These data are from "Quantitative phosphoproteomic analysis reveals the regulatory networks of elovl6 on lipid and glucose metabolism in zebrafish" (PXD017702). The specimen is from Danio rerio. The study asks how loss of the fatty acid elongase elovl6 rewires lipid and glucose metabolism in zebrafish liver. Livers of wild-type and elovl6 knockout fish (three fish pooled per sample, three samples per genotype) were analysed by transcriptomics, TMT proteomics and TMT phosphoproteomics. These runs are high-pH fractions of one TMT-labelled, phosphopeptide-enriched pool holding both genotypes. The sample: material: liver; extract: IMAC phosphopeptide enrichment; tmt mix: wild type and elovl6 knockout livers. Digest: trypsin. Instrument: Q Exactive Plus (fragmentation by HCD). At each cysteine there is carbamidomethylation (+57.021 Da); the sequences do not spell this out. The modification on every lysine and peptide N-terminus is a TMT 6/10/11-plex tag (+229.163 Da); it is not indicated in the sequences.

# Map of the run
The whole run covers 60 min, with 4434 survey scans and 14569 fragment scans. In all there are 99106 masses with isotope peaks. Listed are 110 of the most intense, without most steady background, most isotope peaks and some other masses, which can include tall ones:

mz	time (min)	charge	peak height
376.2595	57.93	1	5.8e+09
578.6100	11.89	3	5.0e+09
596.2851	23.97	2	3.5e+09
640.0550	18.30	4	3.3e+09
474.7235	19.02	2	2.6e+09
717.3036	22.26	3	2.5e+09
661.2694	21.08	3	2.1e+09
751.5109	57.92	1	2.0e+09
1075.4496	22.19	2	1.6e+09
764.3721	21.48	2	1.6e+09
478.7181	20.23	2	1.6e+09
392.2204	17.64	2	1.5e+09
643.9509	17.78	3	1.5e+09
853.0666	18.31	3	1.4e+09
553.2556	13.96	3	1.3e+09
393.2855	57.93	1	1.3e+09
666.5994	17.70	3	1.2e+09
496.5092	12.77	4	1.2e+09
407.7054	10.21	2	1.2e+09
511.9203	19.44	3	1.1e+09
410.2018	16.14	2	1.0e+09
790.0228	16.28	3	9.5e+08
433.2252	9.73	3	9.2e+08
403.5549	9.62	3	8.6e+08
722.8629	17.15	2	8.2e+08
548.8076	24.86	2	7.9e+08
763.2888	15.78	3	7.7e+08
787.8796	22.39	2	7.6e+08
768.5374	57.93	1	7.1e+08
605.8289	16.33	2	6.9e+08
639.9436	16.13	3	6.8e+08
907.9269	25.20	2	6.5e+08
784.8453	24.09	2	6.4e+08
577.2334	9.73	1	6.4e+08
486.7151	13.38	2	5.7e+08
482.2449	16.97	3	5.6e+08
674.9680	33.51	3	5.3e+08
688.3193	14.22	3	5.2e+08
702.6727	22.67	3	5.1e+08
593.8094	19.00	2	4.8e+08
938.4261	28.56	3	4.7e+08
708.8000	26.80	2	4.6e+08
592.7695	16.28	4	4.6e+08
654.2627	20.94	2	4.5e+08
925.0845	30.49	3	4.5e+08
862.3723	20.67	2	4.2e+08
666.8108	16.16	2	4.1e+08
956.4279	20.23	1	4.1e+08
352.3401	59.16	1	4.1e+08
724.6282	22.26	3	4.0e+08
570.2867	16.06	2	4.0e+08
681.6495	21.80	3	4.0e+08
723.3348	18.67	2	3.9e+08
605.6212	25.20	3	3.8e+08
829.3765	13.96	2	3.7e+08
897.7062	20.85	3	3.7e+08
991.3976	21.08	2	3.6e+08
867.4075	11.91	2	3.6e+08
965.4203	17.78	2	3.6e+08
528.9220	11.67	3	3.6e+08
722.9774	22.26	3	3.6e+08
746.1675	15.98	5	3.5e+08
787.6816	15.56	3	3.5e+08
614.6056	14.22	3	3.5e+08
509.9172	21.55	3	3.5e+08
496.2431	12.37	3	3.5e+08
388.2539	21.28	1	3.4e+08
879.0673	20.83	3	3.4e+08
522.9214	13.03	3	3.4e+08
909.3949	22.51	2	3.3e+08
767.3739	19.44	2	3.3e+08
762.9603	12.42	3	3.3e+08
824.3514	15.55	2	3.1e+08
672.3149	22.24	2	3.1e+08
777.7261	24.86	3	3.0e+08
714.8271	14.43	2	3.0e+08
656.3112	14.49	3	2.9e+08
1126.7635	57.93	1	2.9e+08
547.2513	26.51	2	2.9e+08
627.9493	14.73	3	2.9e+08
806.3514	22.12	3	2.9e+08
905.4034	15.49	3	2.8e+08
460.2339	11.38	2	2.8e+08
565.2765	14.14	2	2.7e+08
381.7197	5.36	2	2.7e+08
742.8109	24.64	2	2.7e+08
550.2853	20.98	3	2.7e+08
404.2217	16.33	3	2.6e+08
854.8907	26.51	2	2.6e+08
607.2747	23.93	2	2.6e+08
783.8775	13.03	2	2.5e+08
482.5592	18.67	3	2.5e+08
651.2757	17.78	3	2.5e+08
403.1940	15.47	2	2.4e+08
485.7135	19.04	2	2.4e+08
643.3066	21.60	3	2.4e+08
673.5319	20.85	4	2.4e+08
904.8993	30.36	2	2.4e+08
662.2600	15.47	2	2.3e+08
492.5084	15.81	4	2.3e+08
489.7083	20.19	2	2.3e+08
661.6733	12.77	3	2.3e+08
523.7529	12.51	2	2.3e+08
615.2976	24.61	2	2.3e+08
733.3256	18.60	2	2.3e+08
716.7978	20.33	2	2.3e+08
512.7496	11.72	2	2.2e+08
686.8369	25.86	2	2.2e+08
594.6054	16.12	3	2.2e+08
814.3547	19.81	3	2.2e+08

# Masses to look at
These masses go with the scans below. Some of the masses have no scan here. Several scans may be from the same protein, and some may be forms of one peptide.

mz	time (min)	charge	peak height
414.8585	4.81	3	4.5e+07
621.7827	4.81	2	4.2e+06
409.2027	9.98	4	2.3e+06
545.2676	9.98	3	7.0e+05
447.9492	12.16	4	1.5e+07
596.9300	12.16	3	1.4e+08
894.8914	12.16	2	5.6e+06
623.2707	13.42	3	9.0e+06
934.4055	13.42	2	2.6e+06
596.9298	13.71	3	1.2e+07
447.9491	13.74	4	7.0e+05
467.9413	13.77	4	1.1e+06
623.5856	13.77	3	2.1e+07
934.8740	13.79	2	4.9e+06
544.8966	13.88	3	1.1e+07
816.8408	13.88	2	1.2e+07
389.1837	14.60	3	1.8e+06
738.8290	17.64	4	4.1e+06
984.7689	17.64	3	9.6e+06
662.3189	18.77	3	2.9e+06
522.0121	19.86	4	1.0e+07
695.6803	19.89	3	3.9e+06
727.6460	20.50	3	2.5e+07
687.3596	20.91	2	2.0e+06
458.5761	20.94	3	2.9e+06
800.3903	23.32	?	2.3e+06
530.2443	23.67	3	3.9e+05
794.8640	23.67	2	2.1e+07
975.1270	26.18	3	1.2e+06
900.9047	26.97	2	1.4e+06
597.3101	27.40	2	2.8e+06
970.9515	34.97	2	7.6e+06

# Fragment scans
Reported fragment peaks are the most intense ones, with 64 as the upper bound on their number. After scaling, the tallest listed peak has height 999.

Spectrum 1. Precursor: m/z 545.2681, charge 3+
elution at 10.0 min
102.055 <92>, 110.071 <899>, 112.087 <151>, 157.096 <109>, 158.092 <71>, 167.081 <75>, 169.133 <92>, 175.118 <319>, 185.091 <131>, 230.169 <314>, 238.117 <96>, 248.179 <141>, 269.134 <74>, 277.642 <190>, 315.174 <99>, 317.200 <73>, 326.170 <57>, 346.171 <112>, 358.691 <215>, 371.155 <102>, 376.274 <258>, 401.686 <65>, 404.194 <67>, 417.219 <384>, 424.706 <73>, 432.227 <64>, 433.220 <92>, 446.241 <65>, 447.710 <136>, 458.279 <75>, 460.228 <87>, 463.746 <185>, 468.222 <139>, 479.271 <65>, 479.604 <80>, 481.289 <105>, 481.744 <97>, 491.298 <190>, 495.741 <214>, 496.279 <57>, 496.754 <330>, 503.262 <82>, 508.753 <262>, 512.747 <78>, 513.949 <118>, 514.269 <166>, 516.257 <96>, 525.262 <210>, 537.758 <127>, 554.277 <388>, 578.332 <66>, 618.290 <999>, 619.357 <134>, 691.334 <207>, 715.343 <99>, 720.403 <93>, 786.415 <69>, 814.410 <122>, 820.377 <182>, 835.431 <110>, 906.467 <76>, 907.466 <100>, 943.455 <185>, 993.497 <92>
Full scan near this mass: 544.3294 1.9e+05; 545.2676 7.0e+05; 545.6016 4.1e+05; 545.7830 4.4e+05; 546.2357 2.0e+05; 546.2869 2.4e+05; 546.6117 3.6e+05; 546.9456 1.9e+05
Fragment matches: 175.118 is y(1), 417.219 is y(4), 554.277 is y(5), 277.642 is y(5)^2+, 691.334 is y(6), 346.171 is y(6)^2+, 820.377 is y(7), 460.228 is y(8)^2+, 508.753 is y(9)^2+, 317.200 is b(1), 446.241 is b(2), 503.262 is b(3), 618.290 is b(4), 715.343 is b(5), 814.410 is b(6), 943.455 is b(7), 158.092 is y(1)-NH3, 401.686 is y(7)-H2O^2+, 786.415 is a(6), 326.170 is int PVE, 102.055 is Imm-E, 110.071 is Imm-H, 112.087 is Imm-R-NH3, 230.169 is intact tag
Assignment: SEGDPVEHHGQGR (confidence 99%)

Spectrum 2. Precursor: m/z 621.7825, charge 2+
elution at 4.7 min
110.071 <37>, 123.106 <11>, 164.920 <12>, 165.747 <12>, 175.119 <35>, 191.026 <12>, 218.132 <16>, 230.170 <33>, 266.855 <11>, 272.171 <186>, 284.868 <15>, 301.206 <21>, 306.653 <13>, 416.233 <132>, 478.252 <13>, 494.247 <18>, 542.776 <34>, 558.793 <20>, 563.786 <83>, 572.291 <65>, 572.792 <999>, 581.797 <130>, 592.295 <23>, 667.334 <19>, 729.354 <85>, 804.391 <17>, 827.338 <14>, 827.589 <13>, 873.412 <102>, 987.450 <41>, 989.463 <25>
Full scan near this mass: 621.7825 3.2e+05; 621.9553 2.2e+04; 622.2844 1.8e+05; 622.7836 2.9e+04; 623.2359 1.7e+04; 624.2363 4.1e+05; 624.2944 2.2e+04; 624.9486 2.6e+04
Fragment matches: 175.119 is y(1), 272.171 is y(2), 301.206 is b(1), 416.233 is b(2), 667.334 is b(5), 804.391 is b(6), 478.252 is y(4)-H3PO4, 729.354 is y(7)-H3PO4, 873.412 is b(7)-H3PO4, 572.792 is prec-H3PO4^2+, 110.071 is Imm-H, 230.170 is intact tag
Assignment: ADHGGHS(+79.97)PR (confidence 99%)

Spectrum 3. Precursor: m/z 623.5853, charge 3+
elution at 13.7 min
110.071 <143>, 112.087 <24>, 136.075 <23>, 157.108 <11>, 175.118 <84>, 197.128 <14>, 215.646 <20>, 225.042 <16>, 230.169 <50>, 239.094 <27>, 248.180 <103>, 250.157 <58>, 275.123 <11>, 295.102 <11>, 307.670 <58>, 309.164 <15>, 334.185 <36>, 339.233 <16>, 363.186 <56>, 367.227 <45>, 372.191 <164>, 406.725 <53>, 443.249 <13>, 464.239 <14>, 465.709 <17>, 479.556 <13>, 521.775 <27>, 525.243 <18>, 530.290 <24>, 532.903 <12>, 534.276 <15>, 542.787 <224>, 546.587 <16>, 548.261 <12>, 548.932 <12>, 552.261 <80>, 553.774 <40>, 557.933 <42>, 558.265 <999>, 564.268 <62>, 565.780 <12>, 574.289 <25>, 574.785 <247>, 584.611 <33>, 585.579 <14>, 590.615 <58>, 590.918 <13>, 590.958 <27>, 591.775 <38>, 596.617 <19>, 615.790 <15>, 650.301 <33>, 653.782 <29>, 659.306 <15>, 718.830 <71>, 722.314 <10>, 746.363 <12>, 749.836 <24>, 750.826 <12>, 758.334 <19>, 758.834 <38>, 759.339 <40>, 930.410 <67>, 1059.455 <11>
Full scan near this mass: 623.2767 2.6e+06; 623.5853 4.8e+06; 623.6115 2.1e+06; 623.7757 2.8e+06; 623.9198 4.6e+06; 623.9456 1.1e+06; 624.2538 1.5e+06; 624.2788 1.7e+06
Fragment matches: 175.118 is y(1), 215.646 is y(3)^2+, 367.227 is b(1), 530.290 is b(2), 309.164 is b(3)^2+, 746.363 is b(4), 157.108 is y(1)-H2O, 250.157 is y(4)-H3PO4^2+, 307.670 is y(5)-H3PO4^2+, 372.191 is y(6)-H3PO4^2+, 930.410 is b(6)-H3PO4, 465.709 is b(6)-H3PO4^2+, 1059.455 is b(7)-H3PO4, 339.233 is a(1), 590.918 is prec-H3PO4^3+, 110.071 is Imm-H, 112.087 is Imm-R-NH3, 136.075 is Imm-Y, 230.169 is intact tag
Assignment: HYSES(+79.97)DEDS(+79.97)VRR (confidence 95%)

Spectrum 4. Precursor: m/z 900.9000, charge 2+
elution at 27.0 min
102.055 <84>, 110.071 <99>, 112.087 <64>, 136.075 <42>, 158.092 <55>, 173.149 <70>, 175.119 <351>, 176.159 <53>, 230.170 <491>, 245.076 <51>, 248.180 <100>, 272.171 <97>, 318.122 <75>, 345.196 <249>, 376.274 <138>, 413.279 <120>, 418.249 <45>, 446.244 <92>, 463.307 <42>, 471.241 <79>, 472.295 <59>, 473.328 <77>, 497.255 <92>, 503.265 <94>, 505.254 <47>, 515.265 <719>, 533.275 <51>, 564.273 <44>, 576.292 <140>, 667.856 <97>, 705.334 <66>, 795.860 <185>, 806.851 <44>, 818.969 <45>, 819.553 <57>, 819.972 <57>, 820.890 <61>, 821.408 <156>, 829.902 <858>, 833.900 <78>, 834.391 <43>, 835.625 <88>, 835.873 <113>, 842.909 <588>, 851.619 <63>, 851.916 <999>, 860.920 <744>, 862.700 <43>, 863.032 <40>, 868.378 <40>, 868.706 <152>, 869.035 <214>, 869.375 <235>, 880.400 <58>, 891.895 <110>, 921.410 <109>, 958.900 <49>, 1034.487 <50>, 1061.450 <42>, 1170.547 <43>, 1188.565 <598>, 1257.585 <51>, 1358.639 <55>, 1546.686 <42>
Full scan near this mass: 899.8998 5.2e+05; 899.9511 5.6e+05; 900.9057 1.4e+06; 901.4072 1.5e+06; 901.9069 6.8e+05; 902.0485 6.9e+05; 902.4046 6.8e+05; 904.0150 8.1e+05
Fragment matches: 175.119 is y(1), 505.254 is y(4), 576.292 is y(5), 705.334 is y(6), 921.410 is y(8), 1034.487 is y(9), 1188.565 is y(11), 345.196 is b(1), 446.244 is b(2), 880.400 is b(6), 158.092 is y(1)-NH3, 318.122 is y(2)-NH3, 1170.547 is y(11)-H2O, 1257.585 is y(12)-H3PO4, 1358.639 is y(13)-H3PO4, 515.265 is b(3)-H3PO4, 418.249 is a(2), 851.916 is prec-H3PO4^2+, 891.895 is prec-H2O^2+, 102.055 is Imm-E, 112.087 is Imm-R-NH3, 230.170 is intact tag
Assignment: DTS(+79.97)PGLSEEAAVCR (confidence 90%)

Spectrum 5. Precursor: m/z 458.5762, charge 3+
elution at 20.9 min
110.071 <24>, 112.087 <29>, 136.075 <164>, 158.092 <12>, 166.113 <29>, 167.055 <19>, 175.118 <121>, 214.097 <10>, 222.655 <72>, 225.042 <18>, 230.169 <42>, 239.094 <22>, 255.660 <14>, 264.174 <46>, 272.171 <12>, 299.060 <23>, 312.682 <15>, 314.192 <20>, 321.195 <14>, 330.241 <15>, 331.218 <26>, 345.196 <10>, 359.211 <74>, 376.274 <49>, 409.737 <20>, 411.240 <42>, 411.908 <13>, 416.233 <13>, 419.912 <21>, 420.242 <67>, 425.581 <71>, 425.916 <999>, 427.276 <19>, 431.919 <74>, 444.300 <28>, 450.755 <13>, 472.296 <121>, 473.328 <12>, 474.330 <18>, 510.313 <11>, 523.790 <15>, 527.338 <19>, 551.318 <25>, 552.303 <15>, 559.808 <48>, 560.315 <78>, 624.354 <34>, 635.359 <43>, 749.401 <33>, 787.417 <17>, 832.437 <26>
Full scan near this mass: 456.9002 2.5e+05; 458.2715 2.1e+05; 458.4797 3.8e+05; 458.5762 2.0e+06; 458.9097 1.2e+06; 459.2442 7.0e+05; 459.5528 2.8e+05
Fragment matches: 175.118 is y(1), 331.218 is y(2), 166.113 is y(2)^2+, 444.300 is y(3), 222.655 is y(3)^2+, 359.211 is b(1), 472.296 is b(2), 635.359 is b(3), 749.401 is b(4), 158.092 is y(1)-NH3, 314.192 is y(2)-NH3, 427.276 is y(3)-NH3, 527.338 is y(4)-H3PO4, 264.174 is y(4)-H3PO4^2+, 321.195 is y(5)-H3PO4^2+, 832.437 is b(5)-H3PO4, 551.318 is b(7)-H3PO4^2+, 425.916 is prec-H3PO4^3+, 112.087 is Imm-R-NH3, 136.075 is Imm-Y, 230.169 is intact tag
Assignment: EIYNT(+79.97)IRR (confidence 99%)

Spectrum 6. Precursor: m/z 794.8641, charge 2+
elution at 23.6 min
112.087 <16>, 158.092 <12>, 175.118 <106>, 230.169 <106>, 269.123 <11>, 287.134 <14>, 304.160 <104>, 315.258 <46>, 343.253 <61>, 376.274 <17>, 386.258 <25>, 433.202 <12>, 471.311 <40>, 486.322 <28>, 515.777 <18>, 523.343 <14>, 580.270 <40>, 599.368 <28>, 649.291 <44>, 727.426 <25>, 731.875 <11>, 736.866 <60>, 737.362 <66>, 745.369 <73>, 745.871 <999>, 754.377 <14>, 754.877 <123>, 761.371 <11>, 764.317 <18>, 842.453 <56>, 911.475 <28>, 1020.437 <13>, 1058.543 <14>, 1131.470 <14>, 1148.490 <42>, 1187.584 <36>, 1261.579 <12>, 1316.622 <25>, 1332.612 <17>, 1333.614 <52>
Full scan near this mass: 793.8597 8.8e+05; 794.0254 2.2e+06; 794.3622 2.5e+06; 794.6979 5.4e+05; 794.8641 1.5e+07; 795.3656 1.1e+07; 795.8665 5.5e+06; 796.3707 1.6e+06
Fragment matches: 175.118 is y(1), 304.160 is y(2), 433.202 is y(3), 580.270 is y(4), 343.253 is b(1), 471.311 is b(2), 599.368 is b(3), 727.426 is b(4), 842.453 is b(5), 158.092 is y(1)-NH3, 287.134 is y(2)-NH3, 649.291 is y(5)-H3PO4, 764.317 is y(6)-H3PO4, 1020.437 is y(8)-H3PO4, 1148.490 is y(9)-H3PO4, 911.475 is b(6)-H3PO4, 1058.543 is b(7)-H3PO4, 1187.584 is b(8)-H3PO4, 1316.622 is b(9)-H3PO4, 315.258 is a(1), 745.871 is prec-H3PO4^2+, 112.087 is Imm-R-NH3, 230.169 is intact tag
Assignment: IQQQDS(+79.97)FEER (confidence 99%)

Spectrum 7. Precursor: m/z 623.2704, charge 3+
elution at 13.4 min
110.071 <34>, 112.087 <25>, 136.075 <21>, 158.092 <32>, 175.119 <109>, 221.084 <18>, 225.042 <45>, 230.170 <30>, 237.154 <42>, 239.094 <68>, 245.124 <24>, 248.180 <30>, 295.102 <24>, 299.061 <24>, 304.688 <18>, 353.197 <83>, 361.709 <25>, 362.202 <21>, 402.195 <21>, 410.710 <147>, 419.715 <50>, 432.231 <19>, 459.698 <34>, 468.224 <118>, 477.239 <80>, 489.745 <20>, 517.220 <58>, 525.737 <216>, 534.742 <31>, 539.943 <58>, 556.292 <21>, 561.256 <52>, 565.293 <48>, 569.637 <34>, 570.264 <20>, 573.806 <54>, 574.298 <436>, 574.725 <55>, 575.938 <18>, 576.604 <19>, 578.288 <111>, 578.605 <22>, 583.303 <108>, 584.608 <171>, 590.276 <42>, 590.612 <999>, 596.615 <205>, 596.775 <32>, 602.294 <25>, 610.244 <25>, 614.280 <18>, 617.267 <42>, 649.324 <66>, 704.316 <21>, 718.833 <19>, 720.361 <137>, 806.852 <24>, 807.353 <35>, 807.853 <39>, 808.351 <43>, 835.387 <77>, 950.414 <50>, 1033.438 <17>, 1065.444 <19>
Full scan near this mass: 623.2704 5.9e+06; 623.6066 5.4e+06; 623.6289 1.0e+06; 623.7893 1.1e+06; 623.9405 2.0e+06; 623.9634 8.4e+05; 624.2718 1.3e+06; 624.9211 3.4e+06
Fragment matches: 175.119 is y(1), 477.239 is y(5), 578.288 is y(6), 649.324 is y(7), 720.361 is y(8), 835.387 is y(9), 950.414 is y(10), 1065.444 is y(11), 237.154 is b(2)^2+, 459.698 is b(5)^2+, 574.725 is b(7)^2+, 610.244 is b(8)^2+, 158.092 is y(1)-NH3, 245.124 is y(2)-NH3, 561.256 is y(6)-NH3, 353.197 is b(4)-H3PO4^2+, 410.710 is b(5)-H3PO4^2+, 468.224 is b(6)-H3PO4^2+, 525.737 is b(7)-H3PO4^2+, 596.775 is b(9)-H3PO4^2+, 704.316 is b(12)-H3PO4^2+, 590.612 is prec-H3PO4^3+, 617.267 is prec-H2O^3+, 112.087 is Imm-R-NH3, 136.075 is Imm-Y, 230.170 is intact tag
Assignment: SRYS(+79.97)DDDAATGGTSR (confidence 80%) or S(+79.97)RYSDDDAATGGTSR (confidence 15%)

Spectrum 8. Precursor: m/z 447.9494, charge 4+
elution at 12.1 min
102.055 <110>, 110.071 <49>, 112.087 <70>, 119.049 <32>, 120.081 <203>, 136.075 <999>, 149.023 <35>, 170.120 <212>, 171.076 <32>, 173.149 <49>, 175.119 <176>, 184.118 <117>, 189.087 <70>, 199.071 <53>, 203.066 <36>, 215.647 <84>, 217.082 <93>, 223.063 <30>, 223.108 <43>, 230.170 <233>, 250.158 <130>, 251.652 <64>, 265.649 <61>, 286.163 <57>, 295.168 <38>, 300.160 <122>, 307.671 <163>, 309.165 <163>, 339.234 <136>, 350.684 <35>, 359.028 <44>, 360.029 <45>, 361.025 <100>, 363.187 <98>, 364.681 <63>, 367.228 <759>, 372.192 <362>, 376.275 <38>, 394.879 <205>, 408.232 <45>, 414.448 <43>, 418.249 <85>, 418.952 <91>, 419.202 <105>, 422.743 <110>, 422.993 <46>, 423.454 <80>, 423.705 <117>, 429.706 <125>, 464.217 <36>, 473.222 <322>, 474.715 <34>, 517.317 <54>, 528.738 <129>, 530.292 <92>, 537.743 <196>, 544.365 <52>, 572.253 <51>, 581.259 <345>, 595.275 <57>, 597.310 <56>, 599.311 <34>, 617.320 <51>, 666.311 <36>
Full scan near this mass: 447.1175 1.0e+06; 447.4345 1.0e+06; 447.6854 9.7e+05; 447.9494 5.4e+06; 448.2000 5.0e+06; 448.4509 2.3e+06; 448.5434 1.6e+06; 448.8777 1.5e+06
Against scan 3, the neutral mass is about 79.97 Da lighter. Shared peaks include scan 3's b(1), b(2), b(3)^2+, y(1) and y(3)^2+.
Fragment matches: 175.119 is y(1), 215.647 is y(3)^2+, 367.228 is b(1), 184.118 is b(1)^2+, 530.292 is b(2), 265.649 is b(2)^2+, 617.320 is b(3), 309.165 is b(3)^2+, 474.715 is b(6)^2+, 250.158 is y(4)-H3PO4^2+, 307.671 is y(5)-H3PO4^2+, 372.192 is y(6)-H3PO4^2+, 429.706 is y(7)-H3PO4^2+, 473.222 is y(8)-H3PO4^2+, 537.743 is y(9)-H3PO4^2+, 581.259 is y(10)-H3PO4^2+, 599.311 is b(3)-H2O, 300.160 is b(3)-H2O^2+, 364.681 is b(4)-H2O^2+, 339.234 is a(1), 423.454 is prec-H3PO4^4+, 189.087 is int SE-CO, 199.071 is int SE-H2O, 203.066 is int SD, 217.082 is int SE, 102.055 is Imm-E, 110.071 is Imm-H, 112.087 is Imm-R-NH3, 136.075 is Imm-Y, 230.170 is intact tag, 423.705 is prec-H3PO4^4+ M+1
Assignment: HYSESDEDS(+79.97)VRR (confidence 99%)

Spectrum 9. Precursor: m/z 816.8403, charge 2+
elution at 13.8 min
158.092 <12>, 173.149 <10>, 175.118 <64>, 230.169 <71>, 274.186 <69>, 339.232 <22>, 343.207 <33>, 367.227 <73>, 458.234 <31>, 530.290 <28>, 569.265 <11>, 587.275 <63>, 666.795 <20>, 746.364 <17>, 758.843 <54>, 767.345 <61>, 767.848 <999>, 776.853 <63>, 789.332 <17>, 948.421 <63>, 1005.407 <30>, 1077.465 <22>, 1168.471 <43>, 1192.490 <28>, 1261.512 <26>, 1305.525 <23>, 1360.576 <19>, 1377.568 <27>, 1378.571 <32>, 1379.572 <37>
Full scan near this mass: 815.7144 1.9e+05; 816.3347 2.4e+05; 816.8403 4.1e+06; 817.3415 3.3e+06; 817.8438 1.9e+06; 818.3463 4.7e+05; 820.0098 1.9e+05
Against scan 8, the neutral mass is about 156.10 Da lighter. Recurring here: scan 8's b(1), b(2) and y(1).
Fragment matches: 175.118 is y(1), 274.186 is y(2), 367.227 is b(1), 530.290 is b(2), 746.364 is b(4), 948.421 is b(6), 1077.465 is b(7), 1192.490 is b(8), 158.092 is y(1)-NH3, 343.207 is y(3)-H3PO4, 458.234 is y(4)-H3PO4, 587.275 is y(5)-H3PO4, 789.332 is y(7)-H3PO4, 1005.407 is y(9)-H3PO4, 1168.471 is y(10)-H3PO4, 1261.512 is b(9)-H3PO4, 1360.576 is b(10)-H3PO4, 339.232 is a(1), 767.848 is prec-H3PO4^2+, 230.169 is intact tag
Assignment: HYSESDEDS(+79.97)VR (confidence 99%)

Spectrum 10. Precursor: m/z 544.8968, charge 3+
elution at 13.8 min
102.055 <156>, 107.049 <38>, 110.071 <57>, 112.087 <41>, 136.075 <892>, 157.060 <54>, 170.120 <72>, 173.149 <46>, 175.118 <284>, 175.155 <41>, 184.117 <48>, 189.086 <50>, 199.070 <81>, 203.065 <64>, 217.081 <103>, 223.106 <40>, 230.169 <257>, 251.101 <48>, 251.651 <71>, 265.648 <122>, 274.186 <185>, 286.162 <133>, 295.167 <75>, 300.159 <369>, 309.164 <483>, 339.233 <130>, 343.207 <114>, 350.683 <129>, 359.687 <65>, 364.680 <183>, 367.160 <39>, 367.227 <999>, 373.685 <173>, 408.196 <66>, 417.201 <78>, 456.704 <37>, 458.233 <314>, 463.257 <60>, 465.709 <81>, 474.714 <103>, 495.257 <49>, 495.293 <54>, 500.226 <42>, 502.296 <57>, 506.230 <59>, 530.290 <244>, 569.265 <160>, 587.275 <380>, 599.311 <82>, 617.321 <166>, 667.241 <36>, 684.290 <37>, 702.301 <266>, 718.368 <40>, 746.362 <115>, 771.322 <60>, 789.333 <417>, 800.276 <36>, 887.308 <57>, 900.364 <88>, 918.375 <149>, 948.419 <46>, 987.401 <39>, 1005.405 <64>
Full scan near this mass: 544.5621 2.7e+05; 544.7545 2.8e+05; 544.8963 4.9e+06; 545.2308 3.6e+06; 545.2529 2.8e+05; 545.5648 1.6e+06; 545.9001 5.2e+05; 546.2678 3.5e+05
Same neutral mass as scan 9, in a different charge state and at about the same time. The peaks in common include scan 9's b(1), b(2), b(4), b(6), y(1) and y(2).
Fragment matches: 175.118 is y(1), 274.186 is y(2), 800.276 is y(6), 887.308 is y(7), 367.227 is b(1), 184.117 is b(1)^2+, 530.290 is b(2), 265.648 is b(2)^2+, 617.321 is b(3), 309.164 is b(3)^2+, 746.362 is b(4), 373.685 is b(4)^2+, 417.201 is b(5)^2+, 948.419 is b(6), 474.714 is b(6)^2+, 343.207 is y(3)-H3PO4, 458.233 is y(4)-H3PO4, 587.275 is y(5)-H3PO4, 667.241 is y(5)-H2O, 702.301 is y(6)-H3PO4, 789.333 is y(7)-H3PO4, 918.375 is y(8)-H3PO4, 1005.405 is y(9)-H3PO4, 599.311 is b(3)-H2O, 300.159 is b(3)-H2O^2+, 364.680 is b(4)-H2O^2+, 408.196 is b(5)-H2O^2+, 465.709 is b(6)-H2O^2+, 339.233 is a(1), 502.296 is a(2), 718.368 is a(4), 189.086 is int SE-CO, 199.070 is int SE-H2O, 203.065 is int SD, 217.081 is int SE, 223.106 is int YS-CO, 251.101 is int YS, 102.055 is Imm-E, 110.071 is Imm-H, 112.087 is Imm-R-NH3, 136.075 is Imm-Y, 230.169 is intact tag
Assignment: HYSESDEDS(+79.97)VR (confidence 99%)

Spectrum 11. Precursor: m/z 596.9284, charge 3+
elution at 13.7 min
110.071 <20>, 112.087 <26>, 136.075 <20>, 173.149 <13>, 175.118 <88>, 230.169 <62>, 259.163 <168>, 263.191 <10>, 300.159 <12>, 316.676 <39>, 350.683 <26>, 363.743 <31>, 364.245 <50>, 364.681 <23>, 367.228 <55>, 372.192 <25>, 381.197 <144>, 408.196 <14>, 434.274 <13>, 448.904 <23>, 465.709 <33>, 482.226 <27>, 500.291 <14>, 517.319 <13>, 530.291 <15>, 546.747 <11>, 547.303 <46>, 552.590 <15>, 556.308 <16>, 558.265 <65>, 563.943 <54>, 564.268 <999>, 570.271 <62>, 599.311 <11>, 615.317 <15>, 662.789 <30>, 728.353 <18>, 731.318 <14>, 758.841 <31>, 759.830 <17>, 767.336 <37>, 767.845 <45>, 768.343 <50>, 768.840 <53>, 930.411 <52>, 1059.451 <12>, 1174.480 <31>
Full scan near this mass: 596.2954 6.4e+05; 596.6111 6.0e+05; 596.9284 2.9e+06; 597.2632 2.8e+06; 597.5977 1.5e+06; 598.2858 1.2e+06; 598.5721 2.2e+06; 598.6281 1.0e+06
The same neutral mass as scan 8, at another charge, but 2 min later. A modification may sit on another residue here, which would move the fragments between the two sites. Recurring here: scan 8's b(1), b(2) and y(1).
Fragment matches: 175.118 is y(1), 517.319 is y(4), 259.163 is y(4)^2+, 316.676 is y(5)^2+, 381.197 is y(6)^2+, 482.226 is y(8)^2+, 546.747 is y(9)^2+, 367.228 is b(1), 530.291 is b(2), 500.291 is y(4)-NH3, 615.317 is y(5)-NH3, 372.192 is y(6)-H2O^2+, 662.789 is y(11)-H3PO4^2+, 599.311 is b(3)-H3PO4, 300.159 is b(3)-H3PO4^2+, 728.353 is b(4)-H3PO4, 364.681 is b(4)-H3PO4^2+, 408.196 is b(5)-H3PO4^2+, 930.411 is b(6)-H3PO4, 465.709 is b(6)-H3PO4^2+, 1059.451 is b(7)-H3PO4, 1174.480 is b(8)-H3PO4, 758.841 is b(11)-H3PO4^2+, 564.268 is prec-H3PO4^3+, 110.071 is Imm-H, 112.087 is Imm-R-NH3, 136.075 is Imm-Y, 230.169 is intact tag
Assignment: HYS(+79.97)ESDEDSVRR (confidence 99%)

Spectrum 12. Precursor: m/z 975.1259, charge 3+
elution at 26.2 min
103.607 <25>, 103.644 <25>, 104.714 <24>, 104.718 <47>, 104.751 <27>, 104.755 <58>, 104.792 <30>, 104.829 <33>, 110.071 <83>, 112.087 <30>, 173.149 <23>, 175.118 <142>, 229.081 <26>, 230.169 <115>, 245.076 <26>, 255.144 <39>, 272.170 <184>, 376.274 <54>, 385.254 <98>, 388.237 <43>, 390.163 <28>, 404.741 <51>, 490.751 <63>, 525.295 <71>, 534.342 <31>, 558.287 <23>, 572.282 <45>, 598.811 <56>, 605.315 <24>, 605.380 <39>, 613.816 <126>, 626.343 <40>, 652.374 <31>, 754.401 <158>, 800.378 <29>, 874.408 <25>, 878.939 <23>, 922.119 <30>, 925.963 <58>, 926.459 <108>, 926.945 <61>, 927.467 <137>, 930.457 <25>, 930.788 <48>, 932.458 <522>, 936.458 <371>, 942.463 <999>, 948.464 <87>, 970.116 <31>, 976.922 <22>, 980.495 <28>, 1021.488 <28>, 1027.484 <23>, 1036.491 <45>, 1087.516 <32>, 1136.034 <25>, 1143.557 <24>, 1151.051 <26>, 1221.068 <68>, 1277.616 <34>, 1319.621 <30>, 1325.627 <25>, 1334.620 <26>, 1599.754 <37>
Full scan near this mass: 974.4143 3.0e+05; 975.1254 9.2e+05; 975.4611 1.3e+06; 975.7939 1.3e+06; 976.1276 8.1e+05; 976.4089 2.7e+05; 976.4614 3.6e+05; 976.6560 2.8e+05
Fragment matches: 175.118 is y(1), 272.170 is y(2), 385.254 is y(3), 388.237 is b(2), 525.295 is b(3), 626.343 is b(4), 754.401 is b(5), 980.495 is b(7), 490.751 is b(7)^2+, 1143.557 is b(8), 572.282 is b(8)^2+, 1599.754 is b(12), 800.378 is b(12)^2+, 1136.034 is b(18)^2+, 255.144 is y(2)-NH3, 652.374 is y(6)-H3PO4, 404.741 is y(7)-H3PO4^2+, 613.816 is y(11)-H3PO4^2+, 1036.491 is y(18)-H3PO4^2+, 1151.051 is y(20)-H3PO4^2+, 1221.068 is b(20)-H3PO4^2+, 1277.616 is b(21)-H3PO4^2+, 942.463 is prec-H3PO4^3+, 390.163 is int PEY, 110.071 is Imm-H, 112.087 is Imm-R-NH3, 230.169 is intact tag
Assignment: GTHTQPEYVNQDMASERPS(+79.97)TLPR (confidence 60%) or GTHTQPEYVNQDMASERPST(+79.97)LPR (confidence 35%)

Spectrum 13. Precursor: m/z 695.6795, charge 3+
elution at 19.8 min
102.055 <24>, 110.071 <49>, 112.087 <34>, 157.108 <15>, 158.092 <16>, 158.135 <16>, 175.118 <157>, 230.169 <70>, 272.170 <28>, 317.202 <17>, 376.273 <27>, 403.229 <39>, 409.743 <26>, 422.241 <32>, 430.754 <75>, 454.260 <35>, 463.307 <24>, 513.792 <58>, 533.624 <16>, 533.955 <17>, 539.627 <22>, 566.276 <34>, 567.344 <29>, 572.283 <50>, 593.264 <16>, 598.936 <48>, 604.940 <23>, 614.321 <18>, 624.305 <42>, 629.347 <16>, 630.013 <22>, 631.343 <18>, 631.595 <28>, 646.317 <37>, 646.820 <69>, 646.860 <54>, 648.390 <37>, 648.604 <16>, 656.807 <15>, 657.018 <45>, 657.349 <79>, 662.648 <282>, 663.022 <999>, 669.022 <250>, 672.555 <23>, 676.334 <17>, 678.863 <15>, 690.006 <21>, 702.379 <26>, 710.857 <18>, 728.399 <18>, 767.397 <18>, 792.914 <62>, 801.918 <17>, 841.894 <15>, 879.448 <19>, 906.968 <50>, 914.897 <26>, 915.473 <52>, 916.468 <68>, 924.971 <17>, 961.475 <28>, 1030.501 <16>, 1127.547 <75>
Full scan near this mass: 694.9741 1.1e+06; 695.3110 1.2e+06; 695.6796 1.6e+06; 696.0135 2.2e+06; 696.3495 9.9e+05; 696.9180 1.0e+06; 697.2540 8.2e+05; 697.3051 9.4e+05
Fragment matches: 175.118 is y(1), 403.229 is y(3), 631.343 is y(5), 702.379 is y(6), 961.475 is y(8), 317.202 is b(1), 454.260 is b(2), 567.344 is b(3), 430.754 is b(5)^2+, 157.108 is y(1)-H2O, 158.092 is y(1)-NH3, 1030.501 is y(9)-H3PO4, 1127.547 is y(10)-H3PO4, 710.857 is y(12)-H3PO4^2+, 767.397 is y(13)-H3PO4^2+, 422.241 is b(5)-NH3^2+, 513.792 is b(7)-H3PO4^2+, 678.863 is b(10)-H3PO4^2+, 728.399 is b(11)-H3PO4^2+, 792.914 is b(12)-H3PO4^2+, 906.968 is b(14)-H3PO4^2+, 663.022 is prec-H3PO4^3+, 690.006 is prec-NH3^3+, 102.055 is Imm-E, 110.071 is Imm-H, 112.087 is Imm-R-NH3, 230.169 is intact tag
Assignment: SHIHRPS(+79.97)CVAVEVER (confidence 99%)

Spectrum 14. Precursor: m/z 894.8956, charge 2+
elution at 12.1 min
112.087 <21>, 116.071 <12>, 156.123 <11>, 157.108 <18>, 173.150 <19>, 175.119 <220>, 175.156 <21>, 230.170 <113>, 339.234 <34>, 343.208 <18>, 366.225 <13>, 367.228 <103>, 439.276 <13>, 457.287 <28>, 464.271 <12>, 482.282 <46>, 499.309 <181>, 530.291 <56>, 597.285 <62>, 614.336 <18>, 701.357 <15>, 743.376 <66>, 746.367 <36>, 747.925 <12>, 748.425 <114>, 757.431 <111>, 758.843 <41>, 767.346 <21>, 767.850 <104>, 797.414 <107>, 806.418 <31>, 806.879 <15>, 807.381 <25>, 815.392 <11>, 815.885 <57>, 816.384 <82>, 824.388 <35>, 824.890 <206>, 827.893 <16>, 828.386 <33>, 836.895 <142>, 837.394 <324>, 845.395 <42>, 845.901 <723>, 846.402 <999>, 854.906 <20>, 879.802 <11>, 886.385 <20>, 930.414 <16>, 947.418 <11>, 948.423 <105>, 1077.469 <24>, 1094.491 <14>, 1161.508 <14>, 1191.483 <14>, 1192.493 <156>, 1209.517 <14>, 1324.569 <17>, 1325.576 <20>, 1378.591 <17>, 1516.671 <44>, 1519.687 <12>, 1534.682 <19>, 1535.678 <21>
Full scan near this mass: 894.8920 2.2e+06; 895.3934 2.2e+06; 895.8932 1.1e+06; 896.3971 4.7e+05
The same neutral mass as scan 8, in a different charge state and at about the same time. Shared peaks include scan 8's b(1), b(2) and y(1).
Fragment matches: 175.119 is y(1), 597.285 is y(4), 367.228 is b(1), 530.291 is b(2), 746.367 is b(4), 948.423 is b(6), 1077.469 is b(7), 1192.493 is b(8), 157.108 is y(1)-H2O, 499.309 is y(4)-H3PO4, 614.336 is y(5)-H3PO4, 743.376 is y(6)-H3PO4, 1161.508 is y(10)-H3PO4, 1324.569 is y(11)-H3PO4, 815.392 is b(5)-H2O, 930.414 is b(6)-H2O, 1516.671 is b(11)-H3PO4, 758.843 is b(11)-H3PO4^2+, 339.234 is a(1), 845.901 is prec-H3PO4^2+, 112.087 is Imm-R-NH3, 230.170 is intact tag, 846.402 is prec-H3PO4^2+ M+1, 1325.576 is y(11)-H3PO4 M+1
Assignment: HYSESDEDS(+79.97)VRR (confidence 99%)

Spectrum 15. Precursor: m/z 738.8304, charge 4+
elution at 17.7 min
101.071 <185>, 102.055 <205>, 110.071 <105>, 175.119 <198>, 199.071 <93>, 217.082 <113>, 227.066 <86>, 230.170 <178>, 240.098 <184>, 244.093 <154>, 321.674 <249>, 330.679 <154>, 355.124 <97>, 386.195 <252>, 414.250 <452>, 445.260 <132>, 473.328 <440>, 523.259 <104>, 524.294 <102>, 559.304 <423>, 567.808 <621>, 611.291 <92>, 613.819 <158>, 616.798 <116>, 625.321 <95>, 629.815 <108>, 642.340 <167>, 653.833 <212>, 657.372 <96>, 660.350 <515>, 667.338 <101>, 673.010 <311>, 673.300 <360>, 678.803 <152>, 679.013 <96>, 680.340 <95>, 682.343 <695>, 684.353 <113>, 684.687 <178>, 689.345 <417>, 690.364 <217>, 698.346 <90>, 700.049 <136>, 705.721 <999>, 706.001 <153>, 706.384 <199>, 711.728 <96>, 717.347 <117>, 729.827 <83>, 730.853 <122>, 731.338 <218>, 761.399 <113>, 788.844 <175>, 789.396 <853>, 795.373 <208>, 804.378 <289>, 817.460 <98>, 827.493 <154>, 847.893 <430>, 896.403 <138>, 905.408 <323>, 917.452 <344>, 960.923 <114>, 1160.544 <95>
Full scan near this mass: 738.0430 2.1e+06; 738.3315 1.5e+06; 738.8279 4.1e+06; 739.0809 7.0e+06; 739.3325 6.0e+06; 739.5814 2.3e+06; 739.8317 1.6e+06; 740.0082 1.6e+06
Fragment matches: 175.119 is y(1), 616.798 is y(8)^2+, 731.338 is y(11)^2+, 788.844 is y(12)^2+, 445.260 is b(2), 559.304 is b(3), 660.350 is b(4), 789.396 is b(5), 917.452 is b(6), 1160.544 is b(8), 827.493 is y(5)-H3PO4, 414.250 is y(5)-H3PO4^2+, 524.294 is y(7)-H3PO4^2+, 567.808 is y(8)-H3PO4^2+, 625.321 is y(9)-H3PO4^2+, 653.833 is y(10)-H3PO4^2+, 682.343 is y(11)-H3PO4^2+, 804.378 is y(13)-H3PO4^2+, 847.893 is y(14)-H3PO4^2+, 905.408 is y(15)-H3PO4^2+, 642.340 is b(4)-H2O, 761.399 is a(5), 199.071 is int SE-H2O, 217.082 is int SE, 244.093 is int QD, 101.071 is Imm-Q, 102.055 is Imm-E, 230.170 is intact tag
Assignment: SQNTEQQDSEN(+0.98)GGDSGYPS(+79.97)EKR (confidence 90%)

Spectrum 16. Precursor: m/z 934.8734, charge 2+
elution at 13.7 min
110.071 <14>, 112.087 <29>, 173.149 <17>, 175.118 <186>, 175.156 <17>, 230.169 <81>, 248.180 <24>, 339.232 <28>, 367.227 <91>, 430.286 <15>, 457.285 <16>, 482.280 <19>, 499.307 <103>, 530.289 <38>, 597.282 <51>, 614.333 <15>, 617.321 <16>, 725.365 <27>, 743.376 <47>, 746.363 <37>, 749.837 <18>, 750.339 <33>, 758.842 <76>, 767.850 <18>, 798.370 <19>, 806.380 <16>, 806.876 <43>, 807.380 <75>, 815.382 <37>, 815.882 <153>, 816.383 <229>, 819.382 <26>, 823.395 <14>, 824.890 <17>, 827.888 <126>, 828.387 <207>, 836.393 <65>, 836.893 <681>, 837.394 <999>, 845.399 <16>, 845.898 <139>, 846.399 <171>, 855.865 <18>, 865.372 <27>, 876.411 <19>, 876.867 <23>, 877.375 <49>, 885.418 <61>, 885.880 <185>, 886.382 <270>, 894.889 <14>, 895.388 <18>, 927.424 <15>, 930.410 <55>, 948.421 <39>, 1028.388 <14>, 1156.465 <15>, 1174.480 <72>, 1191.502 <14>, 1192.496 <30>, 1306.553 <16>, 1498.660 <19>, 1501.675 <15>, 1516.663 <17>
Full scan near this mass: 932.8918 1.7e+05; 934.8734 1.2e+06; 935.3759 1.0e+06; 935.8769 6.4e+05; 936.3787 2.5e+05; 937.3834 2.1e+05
The same neutral mass as scan 3, in a different charge state and at about the same time. Recurring here: that scan's b(1), b(2), b(4) and y(1).
Fragment matches: 175.118 is y(1), 430.286 is y(3), 597.282 is y(4), 367.227 is b(1), 530.289 is b(2), 617.321 is b(3), 746.363 is b(4), 1028.388 is b(6), 499.307 is y(4)-H3PO4, 614.333 is y(5)-H3PO4, 743.376 is y(6)-H3PO4, 815.382 is b(5)-H3PO4, 930.410 is b(6)-H3PO4, 1174.480 is b(8)-H3PO4, 339.232 is a(1), 885.880 is prec-H3PO4^2+, 110.071 is Imm-H, 112.087 is Imm-R-NH3, 230.169 is intact tag, 886.382 is prec-H3PO4^2+ M+1
Assignment: HYSES(+79.97)DEDS(+79.97)VRR (confidence 98%)

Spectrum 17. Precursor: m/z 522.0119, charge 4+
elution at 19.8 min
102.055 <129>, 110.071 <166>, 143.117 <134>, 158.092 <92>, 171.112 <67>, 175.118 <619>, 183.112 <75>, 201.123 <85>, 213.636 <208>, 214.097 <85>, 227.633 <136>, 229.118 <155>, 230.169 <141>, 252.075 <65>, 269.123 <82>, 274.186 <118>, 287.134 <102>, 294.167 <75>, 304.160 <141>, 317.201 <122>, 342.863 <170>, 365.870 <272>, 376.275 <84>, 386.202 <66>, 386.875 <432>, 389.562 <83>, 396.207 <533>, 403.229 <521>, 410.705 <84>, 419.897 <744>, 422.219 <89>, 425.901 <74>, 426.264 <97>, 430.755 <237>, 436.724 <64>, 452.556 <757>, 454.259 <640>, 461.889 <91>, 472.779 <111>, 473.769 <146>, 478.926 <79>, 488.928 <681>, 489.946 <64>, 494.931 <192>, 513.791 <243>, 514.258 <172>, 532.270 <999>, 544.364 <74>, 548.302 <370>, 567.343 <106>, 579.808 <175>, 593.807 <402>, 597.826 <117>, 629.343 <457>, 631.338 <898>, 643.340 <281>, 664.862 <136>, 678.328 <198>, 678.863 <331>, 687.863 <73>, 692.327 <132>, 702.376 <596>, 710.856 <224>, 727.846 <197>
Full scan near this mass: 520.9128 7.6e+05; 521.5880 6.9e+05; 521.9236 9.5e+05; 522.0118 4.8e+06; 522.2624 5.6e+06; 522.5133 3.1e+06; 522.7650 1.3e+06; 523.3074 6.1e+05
The same neutral mass as scan 13, in a different charge state and at about the same time. Recurring here: that scan's b(1), b(2), b(3), b(5)^2+, y(1), y(3), y(5) and y(6).
Fragment matches: 175.118 is y(1), 304.160 is y(2), 403.229 is y(3), 532.270 is y(4), 631.338 is y(5), 702.376 is y(6), 317.201 is b(1), 454.259 is b(2), 227.633 is b(2)^2+, 567.343 is b(3), 430.755 is b(5)^2+, 692.327 is b(9)^2+, 461.889 is b(9)^3+, 727.846 is b(10)^2+, 158.092 is y(1)-NH3, 287.134 is y(2)-NH3, 386.202 is y(3)-NH3, 514.258 is y(4)-H2O, 710.856 is y(12)-H3PO4^2+, 513.791 is b(7)-H3PO4^2+, 593.807 is b(8)-H3PO4^2+, 643.340 is b(9)-H3PO4^2+, 678.863 is b(10)-H3PO4^2+, 426.264 is a(2), 143.117 is int VA-CO, 171.112 is int VA, 201.123 is int VE-CO, 229.118 is int VE, 294.167 is int HR, 102.055 is Imm-E, 110.071 is Imm-H, 230.169 is intact tag
Assignment: SHIHRPS(+79.97)CVAVEVER (confidence 99%)

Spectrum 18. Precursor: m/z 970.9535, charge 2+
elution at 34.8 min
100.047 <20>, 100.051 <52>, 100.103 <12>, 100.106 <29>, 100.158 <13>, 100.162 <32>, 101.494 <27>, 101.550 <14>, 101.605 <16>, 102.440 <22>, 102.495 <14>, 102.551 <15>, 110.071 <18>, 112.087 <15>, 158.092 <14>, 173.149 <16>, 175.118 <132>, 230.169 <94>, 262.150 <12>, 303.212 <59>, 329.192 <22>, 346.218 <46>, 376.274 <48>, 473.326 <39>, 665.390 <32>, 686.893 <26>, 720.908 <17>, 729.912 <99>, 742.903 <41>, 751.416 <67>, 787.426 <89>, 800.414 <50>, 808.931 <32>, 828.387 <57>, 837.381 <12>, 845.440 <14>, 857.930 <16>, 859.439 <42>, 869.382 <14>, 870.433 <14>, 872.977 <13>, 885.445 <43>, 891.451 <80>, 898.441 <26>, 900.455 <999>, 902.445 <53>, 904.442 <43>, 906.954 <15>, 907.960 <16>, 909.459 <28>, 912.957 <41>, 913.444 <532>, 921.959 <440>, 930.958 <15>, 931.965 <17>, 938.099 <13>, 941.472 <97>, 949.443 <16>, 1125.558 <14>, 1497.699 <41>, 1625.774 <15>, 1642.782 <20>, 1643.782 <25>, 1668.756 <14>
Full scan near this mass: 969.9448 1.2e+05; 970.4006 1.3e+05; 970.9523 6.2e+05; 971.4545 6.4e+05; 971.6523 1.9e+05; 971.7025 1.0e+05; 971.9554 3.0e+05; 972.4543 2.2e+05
Fragment matches: -
Assignment: no confident match

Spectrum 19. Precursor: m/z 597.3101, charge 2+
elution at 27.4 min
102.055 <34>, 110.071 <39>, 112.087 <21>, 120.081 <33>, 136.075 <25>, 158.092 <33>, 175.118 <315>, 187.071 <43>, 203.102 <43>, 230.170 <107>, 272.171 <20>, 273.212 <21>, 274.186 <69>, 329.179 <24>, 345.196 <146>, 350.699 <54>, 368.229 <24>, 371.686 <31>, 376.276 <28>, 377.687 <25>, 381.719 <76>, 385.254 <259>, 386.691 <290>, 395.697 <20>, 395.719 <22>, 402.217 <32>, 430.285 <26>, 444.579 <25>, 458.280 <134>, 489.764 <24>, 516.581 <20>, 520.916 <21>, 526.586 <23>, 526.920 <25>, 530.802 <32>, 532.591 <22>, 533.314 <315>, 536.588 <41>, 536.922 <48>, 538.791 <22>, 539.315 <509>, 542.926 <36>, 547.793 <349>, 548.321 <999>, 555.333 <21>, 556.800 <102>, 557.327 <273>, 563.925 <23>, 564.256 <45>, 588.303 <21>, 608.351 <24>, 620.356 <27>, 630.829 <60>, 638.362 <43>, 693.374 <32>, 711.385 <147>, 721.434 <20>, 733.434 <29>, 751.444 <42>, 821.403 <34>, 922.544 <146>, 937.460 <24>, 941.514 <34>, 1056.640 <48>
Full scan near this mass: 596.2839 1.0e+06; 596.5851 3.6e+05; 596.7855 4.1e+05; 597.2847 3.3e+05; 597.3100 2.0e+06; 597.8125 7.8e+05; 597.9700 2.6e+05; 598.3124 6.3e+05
Fragment matches: 175.118 is y(1), 385.254 is y(3), 345.196 is b(1), 458.280 is b(2), 555.333 is b(3), 158.092 is y(1)-NH3, 368.229 is y(3)-NH3, 638.362 is y(6)-H3PO4, 751.444 is y(7)-H3PO4, 711.385 is b(5)-H3PO4, 430.285 is a(2), 548.321 is prec-H3PO4^2+, 588.303 is prec-H2O^2+, 112.087 is Imm-R-NH3, 230.170 is intact tag
Assignment: DLPSS(+79.97)PIR (confidence 90%) or DLPS(+79.97)SPIR (confidence 10%)

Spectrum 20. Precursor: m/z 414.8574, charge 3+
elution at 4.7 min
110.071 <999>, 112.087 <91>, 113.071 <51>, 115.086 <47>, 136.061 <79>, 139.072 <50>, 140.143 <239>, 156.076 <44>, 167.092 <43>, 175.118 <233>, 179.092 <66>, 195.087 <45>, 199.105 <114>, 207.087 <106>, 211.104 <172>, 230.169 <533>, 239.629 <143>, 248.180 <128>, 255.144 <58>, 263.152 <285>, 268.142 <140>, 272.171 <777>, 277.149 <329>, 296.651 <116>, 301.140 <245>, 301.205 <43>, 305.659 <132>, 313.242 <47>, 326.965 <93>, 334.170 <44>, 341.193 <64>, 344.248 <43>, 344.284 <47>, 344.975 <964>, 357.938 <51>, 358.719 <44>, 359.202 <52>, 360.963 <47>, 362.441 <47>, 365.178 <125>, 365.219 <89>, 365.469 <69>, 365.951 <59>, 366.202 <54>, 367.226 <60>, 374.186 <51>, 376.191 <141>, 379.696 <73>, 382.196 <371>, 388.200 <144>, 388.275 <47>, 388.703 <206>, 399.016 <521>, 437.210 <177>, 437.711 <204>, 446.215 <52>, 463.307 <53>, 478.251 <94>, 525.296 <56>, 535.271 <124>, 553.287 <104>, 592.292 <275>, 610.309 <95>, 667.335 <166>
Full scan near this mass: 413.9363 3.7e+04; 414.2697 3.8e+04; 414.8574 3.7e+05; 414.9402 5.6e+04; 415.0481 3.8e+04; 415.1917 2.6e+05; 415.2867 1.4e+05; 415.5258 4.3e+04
Same neutral mass as scan 2, in a different charge state and at about the same time. Shared peaks include that scan's b(1), b(5), y(1) and y(2).
Fragment matches: 175.118 is y(1), 272.171 is y(2), 301.205 is b(1), 553.287 is b(3), 277.149 is b(3)^2+, 610.309 is b(4), 305.659 is b(4)^2+, 667.335 is b(5), 334.170 is b(5)^2+, 255.144 is y(2)-NH3, 341.193 is y(3)-H3PO4, 478.251 is y(4)-H3PO4, 239.629 is y(4)-H3PO4^2+, 535.271 is y(5)-H3PO4, 592.292 is y(6)-H3PO4, 365.178 is y(7)-H3PO4^2+, 268.142 is b(3)-H2O^2+, 296.651 is b(4)-H2O^2+, 437.210 is b(7)-H3PO4^2+, 525.296 is a(3), 382.196 is prec-H3PO4^3+, 167.092 is int HG-CO, 195.087 is int HG, 110.071 is Imm-H, 112.087 is Imm-R-NH3, 230.169 is intact tag
Assignment: ADHGGHS(+79.97)PR (confidence 99%)

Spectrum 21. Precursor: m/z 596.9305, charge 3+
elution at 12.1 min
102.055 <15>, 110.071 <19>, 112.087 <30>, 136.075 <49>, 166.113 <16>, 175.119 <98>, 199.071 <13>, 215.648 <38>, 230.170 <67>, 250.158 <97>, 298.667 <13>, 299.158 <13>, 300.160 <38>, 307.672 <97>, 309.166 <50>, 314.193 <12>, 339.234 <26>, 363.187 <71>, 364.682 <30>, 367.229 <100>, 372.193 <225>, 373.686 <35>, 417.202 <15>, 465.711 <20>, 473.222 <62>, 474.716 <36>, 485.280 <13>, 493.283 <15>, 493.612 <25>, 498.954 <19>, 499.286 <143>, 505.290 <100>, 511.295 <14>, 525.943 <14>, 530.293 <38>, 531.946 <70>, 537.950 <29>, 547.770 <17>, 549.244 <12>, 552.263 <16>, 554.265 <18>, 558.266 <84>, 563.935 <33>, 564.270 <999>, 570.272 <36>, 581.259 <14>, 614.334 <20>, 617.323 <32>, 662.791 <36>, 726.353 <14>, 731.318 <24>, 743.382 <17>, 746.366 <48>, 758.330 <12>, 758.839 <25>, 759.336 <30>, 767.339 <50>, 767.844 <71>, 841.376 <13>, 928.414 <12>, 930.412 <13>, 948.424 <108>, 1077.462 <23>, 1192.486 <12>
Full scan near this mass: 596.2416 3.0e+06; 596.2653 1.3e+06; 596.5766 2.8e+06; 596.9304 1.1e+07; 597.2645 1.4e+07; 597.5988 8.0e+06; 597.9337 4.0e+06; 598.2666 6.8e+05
Same neutral mass as scan 8, in a different charge state and at about the same time. The peaks in common include scan 8's b(1), b(2), b(3), b(3)^2+, b(6)^2+, y(1) and y(3)^2+.
Fragment matches: 175.119 is y(1), 166.113 is y(2)^2+, 215.648 is y(3)^2+, 367.229 is b(1), 530.293 is b(2), 617.323 is b(3), 309.166 is b(3)^2+, 746.366 is b(4), 373.686 is b(4)^2+, 417.202 is b(5)^2+, 948.424 is b(6), 474.716 is b(6)^2+, 1077.462 is b(7), 1192.486 is b(8), 314.193 is y(2)-NH3, 250.158 is y(4)-H3PO4^2+, 614.334 is y(5)-H3PO4, 307.672 is y(5)-H3PO4^2+, 743.382 is y(6)-H3PO4, 372.193 is y(6)-H3PO4^2+, 473.222 is y(8)-H3PO4^2+, 581.259 is y(10)-H3PO4^2+, 662.791 is y(11)-H3PO4^2+, 300.160 is b(3)-H2O^2+, 364.682 is b(4)-H2O^2+, 930.412 is b(6)-H2O, 465.711 is b(6)-H2O^2+, 758.839 is b(11)-H3PO4^2+, 339.234 is a(1), 564.270 is prec-H3PO4^3+, 102.055 is Imm-E, 110.071 is Imm-H, 112.087 is Imm-R-NH3, 136.075 is Imm-Y, 230.170 is intact tag, 759.336 is b(11)-H3PO4^2+ M+1
Assignment: HYSESDEDS(+79.97)VRR (confidence 99%)

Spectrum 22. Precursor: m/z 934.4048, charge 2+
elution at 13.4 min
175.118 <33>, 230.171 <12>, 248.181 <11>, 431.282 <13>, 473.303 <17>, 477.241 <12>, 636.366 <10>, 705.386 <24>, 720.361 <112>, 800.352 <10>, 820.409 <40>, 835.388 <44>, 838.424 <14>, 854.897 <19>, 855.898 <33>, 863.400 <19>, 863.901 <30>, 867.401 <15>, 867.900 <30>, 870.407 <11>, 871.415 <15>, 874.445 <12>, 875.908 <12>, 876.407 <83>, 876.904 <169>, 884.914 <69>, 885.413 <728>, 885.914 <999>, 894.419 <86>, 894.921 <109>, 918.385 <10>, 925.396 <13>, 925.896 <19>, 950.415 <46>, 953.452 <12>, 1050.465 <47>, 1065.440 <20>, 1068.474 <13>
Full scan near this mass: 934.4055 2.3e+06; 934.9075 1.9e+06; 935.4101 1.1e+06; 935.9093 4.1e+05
Fragment matches: 175.118 is y(1), 477.241 is y(5), 720.361 is y(8), 835.388 is y(9), 950.415 is y(10), 1065.440 is y(11), 473.303 is b(2), 636.366 is b(3), 918.385 is b(5), 705.386 is b(4)-H3PO4, 820.409 is b(5)-H3PO4, 1050.465 is b(7)-H3PO4, 885.413 is prec-H3PO4^2+, 925.396 is prec-H2O^2+, 925.896 is prec-NH3^2+, 230.171 is intact tag, 885.914 is prec-H3PO4^2+ M+1
Assignment: SRYS(+79.97)DDDAATGGTSR (confidence 98%)

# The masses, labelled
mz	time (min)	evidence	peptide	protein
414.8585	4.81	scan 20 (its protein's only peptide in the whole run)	ADHGGHS(+79.97)PR	scaf11 (rests on one peptide)
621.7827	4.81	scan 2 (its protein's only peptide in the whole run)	ADHGGHS(+79.97)PR	scaf11 (rests on one peptide)
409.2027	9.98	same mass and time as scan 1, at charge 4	SEGDPVEHHGQGR	eef2k
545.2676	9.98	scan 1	SEGDPVEHHGQGR	eef2k
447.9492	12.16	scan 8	HYSESDEDS(+79.97)VRR	eef2k
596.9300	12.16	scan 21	HYSESDEDS(+79.97)VRR	eef2k
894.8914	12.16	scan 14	HYSESDEDS(+79.97)VRR	eef2k
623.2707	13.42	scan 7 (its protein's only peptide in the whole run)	SRYS(+79.97)DDDAATGGTSR (site uncertain)	dnajc16l (rests on one peptide)
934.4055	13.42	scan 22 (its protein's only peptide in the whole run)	SRYS(+79.97)DDDAATGGTSR	dnajc16l (rests on one peptide)
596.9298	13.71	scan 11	HYS(+79.97)ESDEDSVRR	eef2k
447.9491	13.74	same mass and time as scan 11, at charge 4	HYS(+79.97)ESDEDSVRR	eef2k
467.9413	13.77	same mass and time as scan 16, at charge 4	HYSES(+79.97)DEDS(+79.97)VRR	eef2k
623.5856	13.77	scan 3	HYSES(+79.97)DEDS(+79.97)VRR	eef2k
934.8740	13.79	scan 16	HYSES(+79.97)DEDS(+79.97)VRR	eef2k
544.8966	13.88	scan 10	HYSESDEDS(+79.97)VR	eef2k
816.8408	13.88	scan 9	HYSESDEDS(+79.97)VR	eef2k
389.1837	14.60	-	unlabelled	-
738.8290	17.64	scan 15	SQNTEQQDSEN(+0.98)GGDSGYPS(+79.97)EKR	eef2k
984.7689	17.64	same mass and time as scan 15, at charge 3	SQNTEQQDSEN(+0.98)GGDSGYPS(+79.97)EKR	eef2k
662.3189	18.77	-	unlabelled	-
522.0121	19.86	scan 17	SHIHRPS(+79.97)CVAVEVER	eef2k
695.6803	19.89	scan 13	SHIHRPS(+79.97)CVAVEVER	eef2k
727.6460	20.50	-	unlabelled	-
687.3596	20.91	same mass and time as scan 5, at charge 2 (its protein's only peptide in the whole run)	EIYNT(+79.97)IRR	rasa1a (rests on one peptide)
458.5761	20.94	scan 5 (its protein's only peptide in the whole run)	EIYNT(+79.97)IRR	rasa1a (rests on one peptide)
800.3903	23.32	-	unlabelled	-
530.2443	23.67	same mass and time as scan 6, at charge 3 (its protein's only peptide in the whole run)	IQQQDS(+79.97)FEER	arap3 (rests on one peptide)
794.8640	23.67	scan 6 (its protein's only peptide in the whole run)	IQQQDS(+79.97)FEER	arap3 (rests on one peptide)
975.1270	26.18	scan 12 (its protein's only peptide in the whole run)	GTHTQPEYVNQDMASERPS(+79.97)TLPR (site uncertain)	erbb2 (rests on one peptide)
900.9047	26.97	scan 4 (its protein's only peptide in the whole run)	DTS(+79.97)PGLSEEAAVCR	gle1 (rests on one peptide)
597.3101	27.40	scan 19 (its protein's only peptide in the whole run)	DLPSS(+79.97)PIR (site uncertain)	dsn1 (rests on one peptide)
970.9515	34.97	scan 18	unlabelled	-

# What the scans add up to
- Scans 1, 3, 8, 9, 10, 11, 13, 14, 15, 16, 17 and 21: 5 peptides of Eukaryotic elongation factor 2 kinase (eef2k, E7F318). These scans cover residues 448-482, 488-499 and 513-527 of its 744 residues.